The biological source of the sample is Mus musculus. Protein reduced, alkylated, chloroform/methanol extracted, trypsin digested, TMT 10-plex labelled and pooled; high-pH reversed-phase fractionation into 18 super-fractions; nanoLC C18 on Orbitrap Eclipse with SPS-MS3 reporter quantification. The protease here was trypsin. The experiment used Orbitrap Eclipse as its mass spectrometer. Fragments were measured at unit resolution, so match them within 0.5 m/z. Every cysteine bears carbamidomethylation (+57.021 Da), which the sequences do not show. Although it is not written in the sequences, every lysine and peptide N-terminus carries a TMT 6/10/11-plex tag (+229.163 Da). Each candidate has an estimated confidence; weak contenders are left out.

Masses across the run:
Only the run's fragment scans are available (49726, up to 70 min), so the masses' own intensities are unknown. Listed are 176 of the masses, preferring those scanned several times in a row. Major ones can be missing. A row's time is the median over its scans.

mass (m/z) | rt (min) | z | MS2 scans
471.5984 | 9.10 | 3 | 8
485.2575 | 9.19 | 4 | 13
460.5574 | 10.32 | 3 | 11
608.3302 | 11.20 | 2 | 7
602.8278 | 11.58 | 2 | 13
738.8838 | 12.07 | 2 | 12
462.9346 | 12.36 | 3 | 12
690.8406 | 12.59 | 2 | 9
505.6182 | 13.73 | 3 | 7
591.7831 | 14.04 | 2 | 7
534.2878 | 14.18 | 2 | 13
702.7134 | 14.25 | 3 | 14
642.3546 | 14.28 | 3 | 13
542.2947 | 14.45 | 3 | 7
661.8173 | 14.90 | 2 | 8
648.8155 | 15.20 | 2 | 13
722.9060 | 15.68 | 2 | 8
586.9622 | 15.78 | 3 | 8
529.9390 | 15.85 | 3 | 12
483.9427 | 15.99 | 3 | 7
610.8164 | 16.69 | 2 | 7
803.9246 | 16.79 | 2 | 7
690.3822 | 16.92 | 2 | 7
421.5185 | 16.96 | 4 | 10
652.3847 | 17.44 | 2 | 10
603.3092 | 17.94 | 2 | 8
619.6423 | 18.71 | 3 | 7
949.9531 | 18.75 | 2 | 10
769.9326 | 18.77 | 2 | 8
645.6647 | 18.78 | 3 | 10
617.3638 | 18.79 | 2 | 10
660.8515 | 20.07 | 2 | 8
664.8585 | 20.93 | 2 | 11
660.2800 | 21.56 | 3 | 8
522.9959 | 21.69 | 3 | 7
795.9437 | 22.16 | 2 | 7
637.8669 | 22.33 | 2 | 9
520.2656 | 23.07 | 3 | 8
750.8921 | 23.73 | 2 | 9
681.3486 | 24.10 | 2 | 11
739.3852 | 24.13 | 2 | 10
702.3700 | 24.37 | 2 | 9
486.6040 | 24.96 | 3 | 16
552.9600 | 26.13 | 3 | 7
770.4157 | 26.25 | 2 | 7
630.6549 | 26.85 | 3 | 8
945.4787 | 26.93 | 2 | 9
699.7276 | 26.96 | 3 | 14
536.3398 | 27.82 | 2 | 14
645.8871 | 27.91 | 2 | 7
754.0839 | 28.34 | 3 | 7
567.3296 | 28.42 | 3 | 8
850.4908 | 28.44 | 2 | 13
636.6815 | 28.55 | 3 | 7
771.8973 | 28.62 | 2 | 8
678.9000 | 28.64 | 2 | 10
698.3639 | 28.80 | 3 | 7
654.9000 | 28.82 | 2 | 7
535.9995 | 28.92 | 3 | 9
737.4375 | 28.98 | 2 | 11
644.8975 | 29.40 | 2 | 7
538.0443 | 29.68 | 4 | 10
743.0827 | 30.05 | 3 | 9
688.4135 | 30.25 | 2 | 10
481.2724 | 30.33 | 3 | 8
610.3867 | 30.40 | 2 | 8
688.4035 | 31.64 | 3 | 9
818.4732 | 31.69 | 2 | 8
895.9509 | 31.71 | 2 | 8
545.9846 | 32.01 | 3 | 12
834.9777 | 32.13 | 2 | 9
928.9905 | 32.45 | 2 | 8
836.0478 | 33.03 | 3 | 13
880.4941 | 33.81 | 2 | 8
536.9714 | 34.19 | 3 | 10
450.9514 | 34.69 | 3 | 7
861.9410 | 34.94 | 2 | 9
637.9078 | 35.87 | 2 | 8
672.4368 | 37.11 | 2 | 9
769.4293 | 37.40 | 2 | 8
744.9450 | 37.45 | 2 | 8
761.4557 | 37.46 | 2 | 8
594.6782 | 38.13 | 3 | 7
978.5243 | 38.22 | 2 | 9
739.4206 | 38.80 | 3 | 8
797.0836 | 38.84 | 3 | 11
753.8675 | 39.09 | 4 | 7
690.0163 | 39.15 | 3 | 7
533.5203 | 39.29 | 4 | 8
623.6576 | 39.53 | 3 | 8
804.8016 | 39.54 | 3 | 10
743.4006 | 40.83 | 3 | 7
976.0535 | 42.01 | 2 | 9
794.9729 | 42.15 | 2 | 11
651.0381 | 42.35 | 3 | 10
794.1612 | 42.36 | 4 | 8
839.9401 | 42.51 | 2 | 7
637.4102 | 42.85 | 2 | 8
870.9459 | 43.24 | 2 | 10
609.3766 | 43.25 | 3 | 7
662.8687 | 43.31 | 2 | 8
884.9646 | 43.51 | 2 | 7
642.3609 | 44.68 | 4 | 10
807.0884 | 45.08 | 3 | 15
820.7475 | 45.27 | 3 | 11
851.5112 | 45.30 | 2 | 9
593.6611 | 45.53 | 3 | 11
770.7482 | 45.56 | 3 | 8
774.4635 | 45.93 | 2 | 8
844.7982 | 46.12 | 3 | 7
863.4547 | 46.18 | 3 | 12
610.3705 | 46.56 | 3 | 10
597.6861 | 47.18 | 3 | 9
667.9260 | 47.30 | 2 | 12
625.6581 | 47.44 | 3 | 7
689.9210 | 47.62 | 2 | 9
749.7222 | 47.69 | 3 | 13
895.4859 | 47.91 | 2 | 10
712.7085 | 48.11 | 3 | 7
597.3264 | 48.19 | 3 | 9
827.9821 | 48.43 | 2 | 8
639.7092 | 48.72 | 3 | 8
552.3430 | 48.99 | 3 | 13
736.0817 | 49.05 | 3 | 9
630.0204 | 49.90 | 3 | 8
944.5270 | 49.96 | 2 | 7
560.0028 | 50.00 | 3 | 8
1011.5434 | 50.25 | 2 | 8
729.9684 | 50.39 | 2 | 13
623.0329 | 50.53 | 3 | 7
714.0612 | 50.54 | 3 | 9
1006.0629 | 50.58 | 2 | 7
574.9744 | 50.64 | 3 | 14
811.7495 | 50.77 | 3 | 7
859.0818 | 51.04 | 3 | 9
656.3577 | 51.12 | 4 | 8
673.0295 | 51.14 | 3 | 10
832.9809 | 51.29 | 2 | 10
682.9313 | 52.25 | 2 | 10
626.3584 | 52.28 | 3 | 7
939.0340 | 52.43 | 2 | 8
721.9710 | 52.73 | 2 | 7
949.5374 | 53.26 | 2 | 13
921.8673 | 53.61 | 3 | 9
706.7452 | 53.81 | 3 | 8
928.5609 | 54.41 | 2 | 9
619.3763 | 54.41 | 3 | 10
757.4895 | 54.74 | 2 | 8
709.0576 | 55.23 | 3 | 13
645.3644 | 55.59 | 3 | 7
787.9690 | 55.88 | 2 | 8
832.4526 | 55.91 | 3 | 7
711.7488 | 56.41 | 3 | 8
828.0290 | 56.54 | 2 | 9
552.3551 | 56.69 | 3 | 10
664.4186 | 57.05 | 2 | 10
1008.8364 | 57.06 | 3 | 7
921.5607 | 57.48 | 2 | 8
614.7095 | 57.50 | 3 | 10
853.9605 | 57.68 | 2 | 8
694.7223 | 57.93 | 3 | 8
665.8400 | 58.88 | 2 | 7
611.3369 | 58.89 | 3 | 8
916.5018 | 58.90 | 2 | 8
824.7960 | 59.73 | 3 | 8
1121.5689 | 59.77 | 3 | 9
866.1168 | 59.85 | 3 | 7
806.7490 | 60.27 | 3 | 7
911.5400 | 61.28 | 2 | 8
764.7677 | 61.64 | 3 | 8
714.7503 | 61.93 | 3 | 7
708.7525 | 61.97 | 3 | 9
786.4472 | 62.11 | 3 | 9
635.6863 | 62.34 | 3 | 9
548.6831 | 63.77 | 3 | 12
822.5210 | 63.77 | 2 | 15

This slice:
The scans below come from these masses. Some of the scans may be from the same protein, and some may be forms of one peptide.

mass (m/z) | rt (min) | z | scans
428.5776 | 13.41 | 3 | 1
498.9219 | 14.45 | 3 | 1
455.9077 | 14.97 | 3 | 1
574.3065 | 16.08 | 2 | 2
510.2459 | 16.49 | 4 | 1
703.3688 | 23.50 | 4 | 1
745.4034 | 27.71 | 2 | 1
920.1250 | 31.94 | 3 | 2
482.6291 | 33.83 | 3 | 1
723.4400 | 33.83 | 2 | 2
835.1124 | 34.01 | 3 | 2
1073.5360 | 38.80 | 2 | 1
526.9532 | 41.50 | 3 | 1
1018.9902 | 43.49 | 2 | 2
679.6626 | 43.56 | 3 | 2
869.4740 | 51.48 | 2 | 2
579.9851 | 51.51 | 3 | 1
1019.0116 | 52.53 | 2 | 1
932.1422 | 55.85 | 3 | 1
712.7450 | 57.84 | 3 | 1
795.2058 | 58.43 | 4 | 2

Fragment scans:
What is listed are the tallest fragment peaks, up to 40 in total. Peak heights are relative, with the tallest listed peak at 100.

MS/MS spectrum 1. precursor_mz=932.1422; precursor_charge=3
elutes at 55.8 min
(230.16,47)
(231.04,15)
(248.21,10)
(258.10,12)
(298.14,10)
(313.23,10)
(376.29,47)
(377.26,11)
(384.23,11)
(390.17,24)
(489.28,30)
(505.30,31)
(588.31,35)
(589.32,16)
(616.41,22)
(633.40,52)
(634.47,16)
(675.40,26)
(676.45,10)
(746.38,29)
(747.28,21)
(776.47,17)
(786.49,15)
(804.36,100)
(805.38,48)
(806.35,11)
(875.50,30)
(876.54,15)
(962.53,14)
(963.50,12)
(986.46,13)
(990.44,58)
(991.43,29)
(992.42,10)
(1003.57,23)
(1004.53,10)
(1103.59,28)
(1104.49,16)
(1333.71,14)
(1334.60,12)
Matched peaks:
y(1)	376.29
y(2)	505.30
y(3)	633.40
y(4)	746.38
y(5)	875.50
y(6)	1003.57
b(1)	390.17
b(2)	489.28
b(3)	588.31
b(4)	675.40
b(5)	804.36
b(6)	990.44
b(7)	1103.59
y(3)-NH3	616.41
y(6)-NH3	986.46
b(5)-H2O	786.49
a(6)	962.53
y(9) or b(9)	1333.71
y(1) M+1	377.26
b(3) M+1	589.32
y(3) M+1	634.47
b(4) M+1	676.45
b(5) M+1	805.38
y(5) M+1	876.54
b(6) M+1	991.43
y(6) M+1	1004.53
b(7) M+1	1104.49
Candidate: CVVSEWITEQGSWQEIQEK (near certain, 99%)
From: Prostaglandin F2 receptor negative regulator (Ptgfrn, Q9WV91)

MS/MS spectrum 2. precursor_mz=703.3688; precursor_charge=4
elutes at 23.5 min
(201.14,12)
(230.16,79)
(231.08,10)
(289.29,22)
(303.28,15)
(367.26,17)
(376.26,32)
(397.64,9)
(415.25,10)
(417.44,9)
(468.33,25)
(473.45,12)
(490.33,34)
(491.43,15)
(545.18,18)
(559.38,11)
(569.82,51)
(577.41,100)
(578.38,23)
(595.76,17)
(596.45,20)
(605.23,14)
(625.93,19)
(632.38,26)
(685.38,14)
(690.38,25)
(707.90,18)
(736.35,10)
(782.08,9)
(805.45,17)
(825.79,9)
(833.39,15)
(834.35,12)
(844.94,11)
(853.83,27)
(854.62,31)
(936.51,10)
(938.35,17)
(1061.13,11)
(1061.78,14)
Matched peaks:
y(1)	376.26
y(2)	490.33
y(3)	577.41
y(3)(2+)	289.29
y(4)	690.38
y(5)	805.45
y(6)	936.51
y(16)(3+)	736.35
b(1)	367.26
b(2)	468.33
b(3)	605.23
b(3)(2+)	303.28
b(5)	833.39
b(5)(2+)	417.44
b(6)(2+)	595.76
b(9)(2+)	782.08
b(10)(2+)	825.79
b(11)(2+)	853.83
b(11)(3+)	569.82
b(13)(2+)	938.35
b(13)(3+)	625.93
b(15)(2+)	1061.13
b(15)(3+)	707.90
y(3)-H2O	559.38
b(11)-H2O(2+)	844.94
y(2) M+1	491.43
y(3) M+1	578.38
Candidate: HTHIDKPDCSGPAMDISNK (near certain, 99%)
From: Transmembrane 9 superfamily member 2 (Tm9sf2, P58021)

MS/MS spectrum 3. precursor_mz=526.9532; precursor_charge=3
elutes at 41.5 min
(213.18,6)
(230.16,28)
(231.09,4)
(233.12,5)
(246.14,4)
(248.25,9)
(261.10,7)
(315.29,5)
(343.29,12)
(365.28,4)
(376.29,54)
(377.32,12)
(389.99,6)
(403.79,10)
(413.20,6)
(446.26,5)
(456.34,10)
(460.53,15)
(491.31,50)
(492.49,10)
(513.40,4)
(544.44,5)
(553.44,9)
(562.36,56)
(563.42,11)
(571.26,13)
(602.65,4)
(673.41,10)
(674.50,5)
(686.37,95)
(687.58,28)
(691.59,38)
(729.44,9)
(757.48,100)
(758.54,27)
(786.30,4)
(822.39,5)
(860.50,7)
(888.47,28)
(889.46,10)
Matched peaks:
y(1)	376.29
y(2)	491.31
y(2)(2+)	246.14
y(3)	562.36
y(4)	691.59
y(5)	822.39
b(1)	343.29
b(2)	456.34
b(3)	571.26
b(4)	686.37
b(5)	757.48
b(6)	888.47
y(4)-H2O	673.41
a(1)	315.29
y(8)-H2O(2+) or b(3)-H2O	553.44
y(1) M+1	377.32
y(2) M+1	492.49
y(3) M+1	563.42
y(4)-H2O M+1	674.50
b(5) M+1	758.54
b(6) M+1	889.46
Candidate: LLDDAMEADK (near certain, 99%)
From: Glyoxalase domain-containing protein 4 (Glod4, Q9CPV4)

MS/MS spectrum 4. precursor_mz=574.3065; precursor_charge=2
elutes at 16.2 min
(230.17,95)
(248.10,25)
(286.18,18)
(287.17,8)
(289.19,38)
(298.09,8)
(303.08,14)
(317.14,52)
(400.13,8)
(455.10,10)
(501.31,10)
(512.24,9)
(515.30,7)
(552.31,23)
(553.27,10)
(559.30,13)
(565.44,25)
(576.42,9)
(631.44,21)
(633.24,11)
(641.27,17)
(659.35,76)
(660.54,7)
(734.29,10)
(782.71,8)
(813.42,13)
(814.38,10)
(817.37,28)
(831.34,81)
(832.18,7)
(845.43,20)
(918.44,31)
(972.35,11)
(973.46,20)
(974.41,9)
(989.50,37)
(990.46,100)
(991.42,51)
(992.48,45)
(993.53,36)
Matched peaks:
y(2)	303.08
y(5)	633.24
y(6)	734.29
y(7)	831.34
b(1)	317.14
b(3)	515.30
b(5)	659.35
b(6)	845.43
b(7)	973.46
y(2)-NH3	286.18
y(4)-NH3	559.30
y(7)-H2O	813.42
b(5)-H2O	641.27
a(1)	289.19
a(6)	817.37
precursor-H2O(2+)	565.44
b(5) M+1	660.54
y(7) M+1	832.18
b(7) M+1	974.41
Candidate: SPTGSWQR (near certain, 99%)
From: Prostaglandin F2 receptor negative regulator (Ptgfrn, Q9WV91)

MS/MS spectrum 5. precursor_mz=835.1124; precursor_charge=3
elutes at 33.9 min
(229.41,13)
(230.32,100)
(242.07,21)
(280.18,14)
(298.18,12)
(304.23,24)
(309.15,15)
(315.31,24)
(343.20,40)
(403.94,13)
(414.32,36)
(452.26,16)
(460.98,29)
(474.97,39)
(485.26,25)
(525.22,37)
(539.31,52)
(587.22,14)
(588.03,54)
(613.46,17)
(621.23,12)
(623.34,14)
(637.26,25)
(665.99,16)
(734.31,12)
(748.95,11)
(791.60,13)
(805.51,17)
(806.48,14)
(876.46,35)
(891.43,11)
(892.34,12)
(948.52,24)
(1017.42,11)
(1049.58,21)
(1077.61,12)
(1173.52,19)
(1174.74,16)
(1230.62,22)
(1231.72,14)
Matched peaks:
y(2)	304.23
y(5)	621.23
y(6)	734.31
y(7)	805.51
y(8)	876.46
y(11)	1173.52
y(11)(2+)	587.22
y(12)	1230.62
b(4)	948.52
b(4)(2+)	474.97
b(5)	1077.61
b(10)-H2O(2+)	748.95
a(5)	1049.58
y(12) M+1	1231.72
Candidate: KCSNEPVGPSIAALTSEER (near certain, 99%)
From: Peroxisomal carnitine O-octanoyltransferase (Crot, Q9DC50)

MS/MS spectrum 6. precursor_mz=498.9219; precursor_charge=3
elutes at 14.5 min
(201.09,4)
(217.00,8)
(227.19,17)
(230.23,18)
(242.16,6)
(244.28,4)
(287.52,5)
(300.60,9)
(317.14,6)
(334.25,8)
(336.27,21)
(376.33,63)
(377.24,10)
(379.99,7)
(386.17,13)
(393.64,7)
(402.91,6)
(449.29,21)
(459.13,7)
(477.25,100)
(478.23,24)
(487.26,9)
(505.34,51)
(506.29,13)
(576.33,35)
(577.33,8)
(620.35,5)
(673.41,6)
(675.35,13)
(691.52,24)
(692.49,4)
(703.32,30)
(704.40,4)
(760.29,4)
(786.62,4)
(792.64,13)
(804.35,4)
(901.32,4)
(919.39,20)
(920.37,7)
Matched peaks:
y(1)	376.33
y(2)	505.34
y(3)	576.33
y(4)	691.52
b(1)	317.14
b(2)	477.25
b(4)	703.32
b(5)	804.35
b(5)(2+)	402.91
b(6)	919.39
y(4)-H2O	673.41
b(6)-H2O	901.32
a(2)	449.29
y(1) M+1	377.24
b(2) M+1	478.23
y(2) M+1	506.29
y(3) M+1	577.33
y(4) M+1	692.49
b(4) M+1	704.40
b(6) M+1	920.37
Candidate: SCPETDAEK (near certain, 99%)
From: Peroxisomal carnitine O-octanoyltransferase (Crot, Q9DC50)

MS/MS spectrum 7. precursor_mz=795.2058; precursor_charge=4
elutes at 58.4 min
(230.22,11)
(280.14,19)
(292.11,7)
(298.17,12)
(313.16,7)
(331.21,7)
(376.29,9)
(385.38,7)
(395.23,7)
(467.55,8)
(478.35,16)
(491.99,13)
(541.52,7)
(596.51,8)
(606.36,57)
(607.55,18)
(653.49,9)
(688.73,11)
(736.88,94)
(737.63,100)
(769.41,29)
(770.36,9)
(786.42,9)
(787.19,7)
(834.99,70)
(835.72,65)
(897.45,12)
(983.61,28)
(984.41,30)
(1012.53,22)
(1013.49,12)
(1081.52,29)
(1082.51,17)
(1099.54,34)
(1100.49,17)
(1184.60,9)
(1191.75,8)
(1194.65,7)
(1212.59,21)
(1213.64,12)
Matched peaks:
y(1)	376.29
y(4)(2+)	467.55
y(6)	1191.75
y(6)(2+)	596.51
y(8)(2+)	688.73
y(9)(2+)	736.88
y(10)(2+)	786.42
y(11)(2+)	834.99
y(14)(2+)	983.61
b(1)	331.21
b(2)	478.35
b(3)	606.36
b(4)	769.41
b(4)(2+)	385.38
b(5)	897.45
b(6)	1012.53
b(7)	1099.54
b(8)	1212.59
b(7)-H2O	1081.52
b(8)-H2O	1194.65
a(8)	1184.60
b(3) M+1	607.55
b(4) M+1	770.36
b(6) M+1	1013.49
b(7) M+1	1100.49
b(8) M+1	1213.64
Candidate: TFQYQDSLPSLPVPALEESLKK (near certain, 99%)
From: Peroxisomal carnitine O-octanoyltransferase (Crot, Q9DC50)

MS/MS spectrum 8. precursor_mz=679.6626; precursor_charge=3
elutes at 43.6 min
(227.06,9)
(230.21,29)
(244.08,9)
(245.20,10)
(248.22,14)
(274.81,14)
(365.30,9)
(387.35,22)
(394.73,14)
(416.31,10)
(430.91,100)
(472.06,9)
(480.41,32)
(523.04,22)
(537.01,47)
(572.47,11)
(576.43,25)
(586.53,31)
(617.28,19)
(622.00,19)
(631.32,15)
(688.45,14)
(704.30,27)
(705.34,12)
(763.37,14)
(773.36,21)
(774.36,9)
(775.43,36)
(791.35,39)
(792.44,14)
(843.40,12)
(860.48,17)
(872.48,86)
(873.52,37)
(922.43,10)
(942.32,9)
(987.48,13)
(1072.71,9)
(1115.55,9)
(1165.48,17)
Matched peaks:
y(5)	617.28
y(6)	688.45
y(7)	775.43
y(8)	872.48
y(9)	987.48
y(10)	1115.55
b(1)	416.31
b(3)	704.30
b(4)	791.35
b(5)	922.43
b(7)	1165.48
b(4)-H2O	773.36
a(4)	763.37
b(3) M+1	705.34
b(4) M+1	792.44
y(8) M+1	873.52
Candidate: WCQSMQDPSASLLER (near certain, 99%)
From: Peroxisomal carnitine O-octanoyltransferase (Crot, Q9DC50)

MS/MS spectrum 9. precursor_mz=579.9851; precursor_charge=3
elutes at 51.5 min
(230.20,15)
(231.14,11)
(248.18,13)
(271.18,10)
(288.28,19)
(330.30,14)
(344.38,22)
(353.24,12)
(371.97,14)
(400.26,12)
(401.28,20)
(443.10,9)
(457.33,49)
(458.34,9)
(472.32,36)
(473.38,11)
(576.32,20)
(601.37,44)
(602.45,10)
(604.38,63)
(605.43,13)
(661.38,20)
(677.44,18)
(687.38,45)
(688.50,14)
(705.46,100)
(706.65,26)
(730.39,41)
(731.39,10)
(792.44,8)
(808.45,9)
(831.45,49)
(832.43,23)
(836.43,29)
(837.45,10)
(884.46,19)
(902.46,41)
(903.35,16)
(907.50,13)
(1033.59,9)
Matched peaks:
y(2)	288.28
y(3)	401.28
y(4)	472.32
y(5)	601.37
y(6)	730.39
y(7)	831.45
y(8)	902.46
y(9)	1033.59
b(2)	400.26
b(3)	457.33
b(4)	604.38
b(5)	705.46
b(5)(2+)	353.24
b(6)	836.43
b(7)	907.50
y(2)-NH3	271.18
y(8)-H2O	884.46
b(5)-H2O	687.38
a(4)	576.32
a(5)	677.44
a(6)	808.45
b(3) M+1	458.34
y(4) M+1	473.38
y(5) M+1	602.45
b(4) M+1	605.43
b(5)-H2O M+1	688.50
b(5) M+1	706.65
y(6) M+1	731.39
y(7) M+1	832.43
b(6) M+1	837.45
y(8) M+1	903.35
Candidate: GLGFTMATEEAIIR (near certain, 99%)
From: Major vault protein (Mvp, Q3THX5)

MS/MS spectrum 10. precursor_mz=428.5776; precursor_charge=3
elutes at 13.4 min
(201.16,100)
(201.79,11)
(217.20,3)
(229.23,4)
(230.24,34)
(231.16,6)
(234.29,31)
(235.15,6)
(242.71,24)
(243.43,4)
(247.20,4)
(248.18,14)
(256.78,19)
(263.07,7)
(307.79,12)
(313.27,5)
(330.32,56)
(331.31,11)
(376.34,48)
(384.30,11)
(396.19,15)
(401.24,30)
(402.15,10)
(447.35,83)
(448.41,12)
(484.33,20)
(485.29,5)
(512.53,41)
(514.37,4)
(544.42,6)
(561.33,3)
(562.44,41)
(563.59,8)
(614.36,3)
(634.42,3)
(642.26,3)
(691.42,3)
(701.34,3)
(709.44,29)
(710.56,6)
Matched peaks:
y(1)	376.34
y(2)	447.35
b(2)(2+)	201.79
b(3)	562.44
b(4)	709.44
b(2)-H2O	384.30
b(3)-H2O	544.42
b(4)-H2O	691.42
y(2) M+1	448.41
b(3) M+1	563.59
b(4) M+1	710.56
Candidate: ATCFQAK (near certain, 99%)
From: Afamin (Afm, O89020)

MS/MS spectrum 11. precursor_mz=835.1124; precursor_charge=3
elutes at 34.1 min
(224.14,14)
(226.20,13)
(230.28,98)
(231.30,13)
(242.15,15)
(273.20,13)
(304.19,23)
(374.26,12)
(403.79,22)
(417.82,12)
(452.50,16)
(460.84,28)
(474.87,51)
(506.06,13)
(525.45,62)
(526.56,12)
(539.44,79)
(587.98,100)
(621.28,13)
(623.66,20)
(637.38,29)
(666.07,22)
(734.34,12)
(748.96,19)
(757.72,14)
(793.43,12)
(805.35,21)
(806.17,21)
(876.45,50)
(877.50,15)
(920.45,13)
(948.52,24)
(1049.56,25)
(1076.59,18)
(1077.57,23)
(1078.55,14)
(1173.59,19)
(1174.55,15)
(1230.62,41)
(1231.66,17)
Same precursor as scan 5 and at about the same time. Recurring here: that scan's b(5), y(2), y(5), y(6), y(7), y(8), y(11) and y(12).
Matched peaks:
y(2)	304.19
y(5)	621.28
y(6)	734.34
y(7)	805.35
y(8)	876.45
y(10)	1076.59
y(11)	1173.59
y(12)	1230.62
b(2)(2+)	374.26
b(3)(2+)	417.82
b(4)	948.52
b(4)(2+)	474.87
b(5)	1077.57
b(7)(2+)	637.38
b(8)(2+)	666.07
b(10)(2+)	757.72
b(10)-H2O(2+)	748.96
a(5)	1049.56
y(8) M+1	877.50
b(5) M+1	1078.55
y(12) M+1	1231.66
Candidate: KCSNEPVGPSIAALTSEER (near certain, 99%)
From: Peroxisomal carnitine O-octanoyltransferase (Crot, Q9DC50)

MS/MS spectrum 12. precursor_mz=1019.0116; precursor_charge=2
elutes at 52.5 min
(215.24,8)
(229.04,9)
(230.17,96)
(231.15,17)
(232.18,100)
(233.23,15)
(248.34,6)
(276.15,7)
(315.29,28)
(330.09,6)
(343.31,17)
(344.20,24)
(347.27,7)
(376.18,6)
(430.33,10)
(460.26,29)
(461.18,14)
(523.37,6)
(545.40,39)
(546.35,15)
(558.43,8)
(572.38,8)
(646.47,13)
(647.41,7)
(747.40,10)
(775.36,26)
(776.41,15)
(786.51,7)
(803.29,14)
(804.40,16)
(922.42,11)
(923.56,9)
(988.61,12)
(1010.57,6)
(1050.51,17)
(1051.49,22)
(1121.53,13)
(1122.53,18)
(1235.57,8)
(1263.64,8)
Matched peaks:
y(2)	232.18
y(3)	347.27
y(4)	460.26
y(7)	803.29
y(14)(2+)	804.40
b(1)	343.31
b(2)	430.33
b(3)	545.40
b(4)	646.47
b(5)	775.36
b(6)	922.42
b(7)	1050.51
b(8)	1121.53
y(2)-NH3	215.24
y(3)-NH3	330.09
y(7)-NH3	786.51
a(1)	315.29
a(5)	747.40
b(3) M+1	546.35
b(5) M+1	776.41
Candidate: ISDTEFQALPMDLDGR (near certain, 99%)
From: Integrin alpha-7 (Itga7, Q61738)

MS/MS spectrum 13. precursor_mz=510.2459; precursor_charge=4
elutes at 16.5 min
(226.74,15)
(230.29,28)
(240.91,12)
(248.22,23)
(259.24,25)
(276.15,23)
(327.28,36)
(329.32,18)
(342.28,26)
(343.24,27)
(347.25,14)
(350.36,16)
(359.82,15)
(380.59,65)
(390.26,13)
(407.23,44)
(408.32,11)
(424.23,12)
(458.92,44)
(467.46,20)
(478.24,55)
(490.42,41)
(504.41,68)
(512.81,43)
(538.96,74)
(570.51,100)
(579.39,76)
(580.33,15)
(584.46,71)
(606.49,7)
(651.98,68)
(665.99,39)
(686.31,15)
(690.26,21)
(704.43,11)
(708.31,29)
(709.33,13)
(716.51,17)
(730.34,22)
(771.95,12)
Matched peaks:
y(2)	276.15
y(3)	407.23
y(4)	478.24
y(5)	579.39
y(6)	708.31
b(1)	343.24
b(2)(2+)	240.91
b(4)(2+)	347.25
b(6)(2+)	424.23
b(7)(2+)	504.41
b(8)(2+)	584.46
b(9)(2+)	665.99
b(10)(2+)	730.34
y(3) M+1	408.32
y(5) M+1	580.33
y(6) M+1	709.33
Candidate: LHGRPGCCYETAMTR (near certain, 99%)
From: Peroxisomal carnitine O-octanoyltransferase (Crot, Q9DC50)

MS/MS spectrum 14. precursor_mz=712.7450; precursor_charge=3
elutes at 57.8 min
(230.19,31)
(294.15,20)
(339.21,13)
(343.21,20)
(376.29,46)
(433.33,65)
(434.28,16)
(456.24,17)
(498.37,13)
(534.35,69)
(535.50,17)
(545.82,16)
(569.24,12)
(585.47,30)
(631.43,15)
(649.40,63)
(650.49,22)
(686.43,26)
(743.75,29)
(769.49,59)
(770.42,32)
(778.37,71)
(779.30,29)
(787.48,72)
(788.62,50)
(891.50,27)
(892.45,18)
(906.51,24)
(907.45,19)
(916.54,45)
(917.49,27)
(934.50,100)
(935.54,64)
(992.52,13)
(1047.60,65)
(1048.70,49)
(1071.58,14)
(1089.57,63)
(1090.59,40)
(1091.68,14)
Matched peaks:
y(1)	376.29
y(2)	433.33
y(3)	534.35
y(4)	649.40
y(5)	778.37
y(6)	891.50
y(7)	992.52
y(8)	1089.57
b(1)	343.21
b(2)	456.24
b(3)	585.47
b(4)	686.43
b(5)	787.48
b(6)	934.50
b(7)	1047.60
y(4)-H2O	631.43
y(8)-H2O	1071.58
b(5)-H2O	769.49
b(6)-H2O	916.54
a(6)	906.51
y(2) M+1	434.28
y(3) M+1	535.50
y(4) M+1	650.49
b(5)-H2O M+1	770.42
y(5) M+1	779.30
y(6) M+1	892.45
b(6)-H2O M+1	917.49
b(6) M+1	935.54
b(7) M+1	1048.70
y(8) M+1	1090.59
Candidate: ILETTFIPTIEDTGK (near certain, 99%)
From: Vascular cell adhesion protein 1 (Vcam1, P29533)

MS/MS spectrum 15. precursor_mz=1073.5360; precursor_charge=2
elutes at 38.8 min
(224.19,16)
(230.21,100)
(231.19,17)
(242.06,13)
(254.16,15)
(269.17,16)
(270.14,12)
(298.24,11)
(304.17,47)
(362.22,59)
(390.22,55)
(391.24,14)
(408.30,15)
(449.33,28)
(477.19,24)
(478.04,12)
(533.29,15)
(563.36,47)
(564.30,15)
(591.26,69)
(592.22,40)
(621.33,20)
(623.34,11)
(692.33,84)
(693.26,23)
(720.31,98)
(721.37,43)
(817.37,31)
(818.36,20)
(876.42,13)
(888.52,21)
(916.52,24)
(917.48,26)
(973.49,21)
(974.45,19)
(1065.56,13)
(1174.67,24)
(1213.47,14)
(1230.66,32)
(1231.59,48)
Relative to scan 5, this peptide measures about 357.26 Da lighter. The peaks in common include scan 5's y(2), y(5), y(8) and y(12). Moved by the same mass: that scan's b(4) to 591.26 (b(3) here), b(5) to 720.31 (b(4) here).
Matched peaks:
y(2)	304.17
y(5)	621.33
y(8)	876.42
y(12)	1230.66
b(1)	390.22
b(2)	477.19
b(3)	591.26
b(4)	720.31
b(5)	817.37
b(6)	916.52
b(7)	973.49
a(1)	362.22
a(2)	449.33
a(3)	563.36
a(4)	692.33
a(6)	888.52
b(1) M+1	391.24
b(4) M+1	721.37
b(5) M+1	818.36
Candidate: CSNEPVGPSIAALTSEER (near certain, 99%)
From: Peroxisomal carnitine O-octanoyltransferase (Crot, Q9DC50)

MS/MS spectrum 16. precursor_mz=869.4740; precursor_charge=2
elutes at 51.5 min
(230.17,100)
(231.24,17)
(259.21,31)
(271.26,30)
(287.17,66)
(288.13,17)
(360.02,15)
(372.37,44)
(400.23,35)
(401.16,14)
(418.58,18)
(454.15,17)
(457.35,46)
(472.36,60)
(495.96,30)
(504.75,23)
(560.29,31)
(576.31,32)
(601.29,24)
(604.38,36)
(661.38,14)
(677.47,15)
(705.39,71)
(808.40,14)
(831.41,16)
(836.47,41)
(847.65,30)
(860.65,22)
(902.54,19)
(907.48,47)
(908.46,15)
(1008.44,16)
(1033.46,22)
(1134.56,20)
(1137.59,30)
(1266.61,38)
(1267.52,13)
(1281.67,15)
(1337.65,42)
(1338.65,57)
The same neutral mass as scan 9, in a different charge state and at about the same time. The peaks in common include that scan's b(5), b(6), b(7), y(4), y(5), y(7), y(8) and y(9).
Matched peaks:
y(4)	472.36
y(5)	601.29
y(7)	831.41
y(8)	902.54
y(9)	1033.46
y(10)	1134.56
y(11)	1281.67
y(12)	1338.65
b(1)	287.17
b(2)	400.23
b(3)	457.35
b(4)	604.38
b(5)	705.39
b(6)	836.47
b(7)	907.48
b(8)	1008.44
b(9)	1137.59
b(10)	1266.61
b(11)	1337.65
a(1)	259.21
a(2)	372.37
a(4)	576.31
a(5)	677.47
a(6)	808.40
precursor-H2O(2+)	860.65
b(7) M+1	908.46
b(10) M+1	1267.52
Candidate: GLGFTMATEEAIIR (near certain, 99%)
From: Major vault protein (Mvp, Q3THX5)

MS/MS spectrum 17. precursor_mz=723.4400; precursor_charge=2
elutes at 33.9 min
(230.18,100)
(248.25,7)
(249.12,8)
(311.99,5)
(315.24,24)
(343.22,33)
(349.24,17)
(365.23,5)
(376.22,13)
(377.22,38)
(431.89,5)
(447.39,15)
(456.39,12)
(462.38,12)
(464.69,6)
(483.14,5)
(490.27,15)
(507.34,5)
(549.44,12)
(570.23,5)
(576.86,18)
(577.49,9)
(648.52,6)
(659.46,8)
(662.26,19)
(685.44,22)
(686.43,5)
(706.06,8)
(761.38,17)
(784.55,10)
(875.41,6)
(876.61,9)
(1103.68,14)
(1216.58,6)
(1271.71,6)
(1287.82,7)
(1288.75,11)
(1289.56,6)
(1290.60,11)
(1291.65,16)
Matched peaks:
y(1)	376.22
y(2)	447.39
y(4)	662.26
y(5)	761.38
y(6)	876.61
y(8)	1103.68
b(1)	343.22
b(2)	456.39
b(3)	570.23
b(4)	685.44
b(5)	784.55
a(1)	315.24
b(4) M+1	686.43
Candidate: ILNDVSQAK (near certain, 99%)
From: Peroxisomal carnitine O-octanoyltransferase (Crot, Q9DC50)

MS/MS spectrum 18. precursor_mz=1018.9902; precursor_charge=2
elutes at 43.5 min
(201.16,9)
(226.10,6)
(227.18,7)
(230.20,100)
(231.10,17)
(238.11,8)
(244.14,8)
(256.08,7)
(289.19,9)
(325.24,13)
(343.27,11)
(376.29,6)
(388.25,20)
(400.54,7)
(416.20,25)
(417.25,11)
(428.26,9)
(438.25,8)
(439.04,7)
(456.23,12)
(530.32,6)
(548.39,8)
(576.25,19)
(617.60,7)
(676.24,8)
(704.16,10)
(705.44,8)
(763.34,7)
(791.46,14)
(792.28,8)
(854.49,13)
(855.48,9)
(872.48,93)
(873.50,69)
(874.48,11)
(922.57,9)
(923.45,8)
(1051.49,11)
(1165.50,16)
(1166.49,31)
The same neutral mass as scan 8, in a different charge state and at about the same time. The peaks in common include scan 8's b(1), b(4), b(5), b(7) and y(8).
Matched peaks:
y(3)	417.25
y(4)	530.32
y(8)	872.48
b(1)	416.20
b(2)	576.25
b(4)	791.46
b(5)	922.57
b(7)	1165.50
y(8)-H2O	854.49
a(1)	388.25
a(2)	548.39
a(3)	676.24
a(4)	763.34
b(4) M+1	792.28
Candidate: WCQSMQDPSASLLER (near certain, 99%)
From: Peroxisomal carnitine O-octanoyltransferase (Crot, Q9DC50)

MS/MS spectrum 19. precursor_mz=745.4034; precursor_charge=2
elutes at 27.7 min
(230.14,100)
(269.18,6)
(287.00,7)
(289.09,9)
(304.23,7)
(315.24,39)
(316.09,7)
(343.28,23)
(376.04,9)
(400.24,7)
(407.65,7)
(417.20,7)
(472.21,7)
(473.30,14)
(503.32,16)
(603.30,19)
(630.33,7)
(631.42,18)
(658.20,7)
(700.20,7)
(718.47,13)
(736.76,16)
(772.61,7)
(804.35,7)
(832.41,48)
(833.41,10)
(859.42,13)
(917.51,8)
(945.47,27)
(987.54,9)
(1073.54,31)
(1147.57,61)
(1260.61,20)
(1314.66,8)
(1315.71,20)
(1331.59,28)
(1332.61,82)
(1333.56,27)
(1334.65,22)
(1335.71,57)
Matched peaks:
y(2)	304.23
y(3)	417.20
y(6)	772.61
y(7)	859.42
y(8)	987.54
y(9)	1147.57
b(1)	343.28
b(2)	503.32
b(3)	631.42
b(4)	718.47
b(5)	832.41
b(6)	945.47
b(7)	1073.54
b(9)	1315.71
y(2)-NH3	287.00
y(3)-NH3	400.24
a(1)	315.24
a(3)	603.30
a(5)	804.35
a(6)	917.51
b(5) M+1	833.41
Candidate: ICQSNLQLER (near certain, 99%)
From: Integrin alpha-7 (Itga7, Q61738)

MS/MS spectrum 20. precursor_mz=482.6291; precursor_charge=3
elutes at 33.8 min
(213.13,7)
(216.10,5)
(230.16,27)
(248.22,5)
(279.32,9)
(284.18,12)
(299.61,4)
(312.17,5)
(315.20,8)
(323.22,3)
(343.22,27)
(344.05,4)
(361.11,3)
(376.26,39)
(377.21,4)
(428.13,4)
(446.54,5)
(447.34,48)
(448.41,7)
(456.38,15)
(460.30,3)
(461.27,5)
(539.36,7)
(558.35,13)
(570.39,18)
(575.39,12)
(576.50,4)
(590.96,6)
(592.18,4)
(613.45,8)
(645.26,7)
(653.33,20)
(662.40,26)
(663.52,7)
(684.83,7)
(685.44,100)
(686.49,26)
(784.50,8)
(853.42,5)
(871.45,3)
Same neutral mass as scan 17, in a different charge state and at about the same time. The peaks in common include scan 17's b(2), b(3), b(4), b(5), y(1), y(2) and y(4).
Matched peaks:
y(1)	376.26
y(2)	447.34
y(3)	575.39
y(4)	662.40
b(2)	456.38
b(3)	570.39
b(4)	685.44
b(5)	784.50
b(6)	871.45
y(3)-NH3	558.35
a(1)	315.20
b(1) or b(4)(2+)	343.22
y(1) M+1	377.21
y(2) M+1	448.41
y(3) M+1	576.50
y(4) M+1	663.52
b(4) M+1	686.49
Candidate: ILNDVSQAK (near certain, 99%)
From: Peroxisomal carnitine O-octanoyltransferase (Crot, Q9DC50)

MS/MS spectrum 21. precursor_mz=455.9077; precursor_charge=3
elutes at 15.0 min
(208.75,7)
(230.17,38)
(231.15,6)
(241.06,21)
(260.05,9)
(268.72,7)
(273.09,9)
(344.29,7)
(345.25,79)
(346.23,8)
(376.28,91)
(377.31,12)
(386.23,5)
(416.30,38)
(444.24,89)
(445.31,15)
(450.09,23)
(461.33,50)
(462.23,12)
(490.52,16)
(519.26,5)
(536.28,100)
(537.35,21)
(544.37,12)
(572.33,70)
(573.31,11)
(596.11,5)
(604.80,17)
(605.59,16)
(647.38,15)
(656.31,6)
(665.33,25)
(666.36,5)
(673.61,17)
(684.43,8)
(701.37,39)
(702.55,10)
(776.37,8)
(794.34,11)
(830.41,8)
Matched peaks:
y(1)	376.28
y(2)	536.28
y(2)(2+)	268.72
y(3)	665.33
y(4)	794.34
b(1)	345.25
b(2)	444.24
b(3)	572.33
b(4)	701.37
b(5)	830.41
y(2)-NH3	519.26
y(3)-H2O	647.38
y(4)-H2O	776.37
a(2)	416.30
a(3)	544.37
precursor-H2O(3+)	450.09
y(1) M+1	377.31
b(2) M+1	445.31
y(2) M+1	537.35
b(3) M+1	573.31
y(3) M+1	666.36
b(4) M+1	702.55
Candidate: DVQEECK (near certain, 99%)
From: Oxaloacetate tautomerase FAHD1, mitochondrial (Fahd1, Q8R0F8)

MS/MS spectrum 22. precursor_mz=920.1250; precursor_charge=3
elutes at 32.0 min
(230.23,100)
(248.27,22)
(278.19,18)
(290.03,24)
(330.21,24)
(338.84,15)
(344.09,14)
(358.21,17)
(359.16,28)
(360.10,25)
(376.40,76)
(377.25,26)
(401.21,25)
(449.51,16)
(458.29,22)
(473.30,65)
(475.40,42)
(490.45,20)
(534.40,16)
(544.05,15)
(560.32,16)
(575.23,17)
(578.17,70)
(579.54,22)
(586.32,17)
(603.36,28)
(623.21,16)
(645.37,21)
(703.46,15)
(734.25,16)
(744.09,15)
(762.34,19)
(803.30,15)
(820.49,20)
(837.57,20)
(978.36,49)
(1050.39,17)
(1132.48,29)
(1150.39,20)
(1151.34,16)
Matched peaks:
y(1)	376.40
y(2)	475.40
y(3)	603.36
y(5)	803.30
b(3)	578.17
b(5)	762.34
b(9)	1150.39
y(1)-H2O	358.21
y(1)-NH3	359.16
y(2)-NH3	458.29
y(3)-NH3	586.32
b(3)-H2O	560.32
b(7) or b(16)(2+)	978.36
b(9)-H2O or y(19)-H2O(2+)	1132.48
y(1) M+1	377.25
b(9) M+1	1151.34
Candidate: CSTPSTDATVQGNYEDTVQVK (very likely, 90%)
From: Prostaglandin F2 receptor negative regulator (Ptgfrn, Q9WV91)

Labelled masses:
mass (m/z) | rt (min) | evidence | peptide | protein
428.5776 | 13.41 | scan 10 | ATCFQAK | Afm
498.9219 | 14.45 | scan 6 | SCPETDAEK | Crot
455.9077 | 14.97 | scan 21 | DVQEECK | Fahd1
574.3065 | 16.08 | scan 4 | SPTGSWQR | Ptgfrn
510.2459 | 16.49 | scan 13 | LHGRPGCCYETAMTR | Crot
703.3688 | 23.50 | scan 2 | HTHIDKPDCSGPAMDISNK | Tm9sf2
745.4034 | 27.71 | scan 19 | ICQSNLQLER | Itga7
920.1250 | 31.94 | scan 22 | CSTPSTDATVQGNYEDTVQVK | Ptgfrn
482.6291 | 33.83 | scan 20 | ILNDVSQAK | Crot
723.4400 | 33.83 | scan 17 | ILNDVSQAK | Crot
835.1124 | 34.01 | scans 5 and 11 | KCSNEPVGPSIAALTSEER | Crot
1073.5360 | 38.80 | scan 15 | CSNEPVGPSIAALTSEER | Crot
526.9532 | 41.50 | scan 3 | LLDDAMEADK | Glod4
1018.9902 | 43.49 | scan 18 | WCQSMQDPSASLLER | Crot
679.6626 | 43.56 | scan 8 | WCQSMQDPSASLLER | Crot
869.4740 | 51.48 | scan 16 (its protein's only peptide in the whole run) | GLGFTMATEEAIIR | Mvp (rests on one peptide)
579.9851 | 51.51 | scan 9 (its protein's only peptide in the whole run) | GLGFTMATEEAIIR | Mvp (rests on one peptide)
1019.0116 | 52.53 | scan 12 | ISDTEFQALPMDLDGR | Itga7
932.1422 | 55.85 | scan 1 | CVVSEWITEQGSWQEIQEK | Ptgfrn
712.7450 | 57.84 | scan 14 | ILETTFIPTIEDTGK | Vcam1
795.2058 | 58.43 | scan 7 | TFQYQDSLPSLPVPALEESLKK | Crot

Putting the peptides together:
- Scans 1, 4 and 22: 3 peptides of Prostaglandin F2 receptor negative regulator (Ptgfrn, Q9WV91). These scans cover residues 119-139, 247-265 and 801-808 of its 879 residues.
- Scans 5, 6, 7, 8, 11, 13, 15, 17, 18 and 20: 7 peptides of Peroxisomal carnitine O-octanoyltransferase (Crot, Q9DC50). These scans cover residues 13-34, 227-245, 376-384, 431-445, 465-479 and 583-591 of its 612 residues.
- Scans 12 and 19: 2 peptides of Integrin alpha-7 (Itga7, Q61738). These scans cover residues 686-695 and 702-717 of its 1179 residues.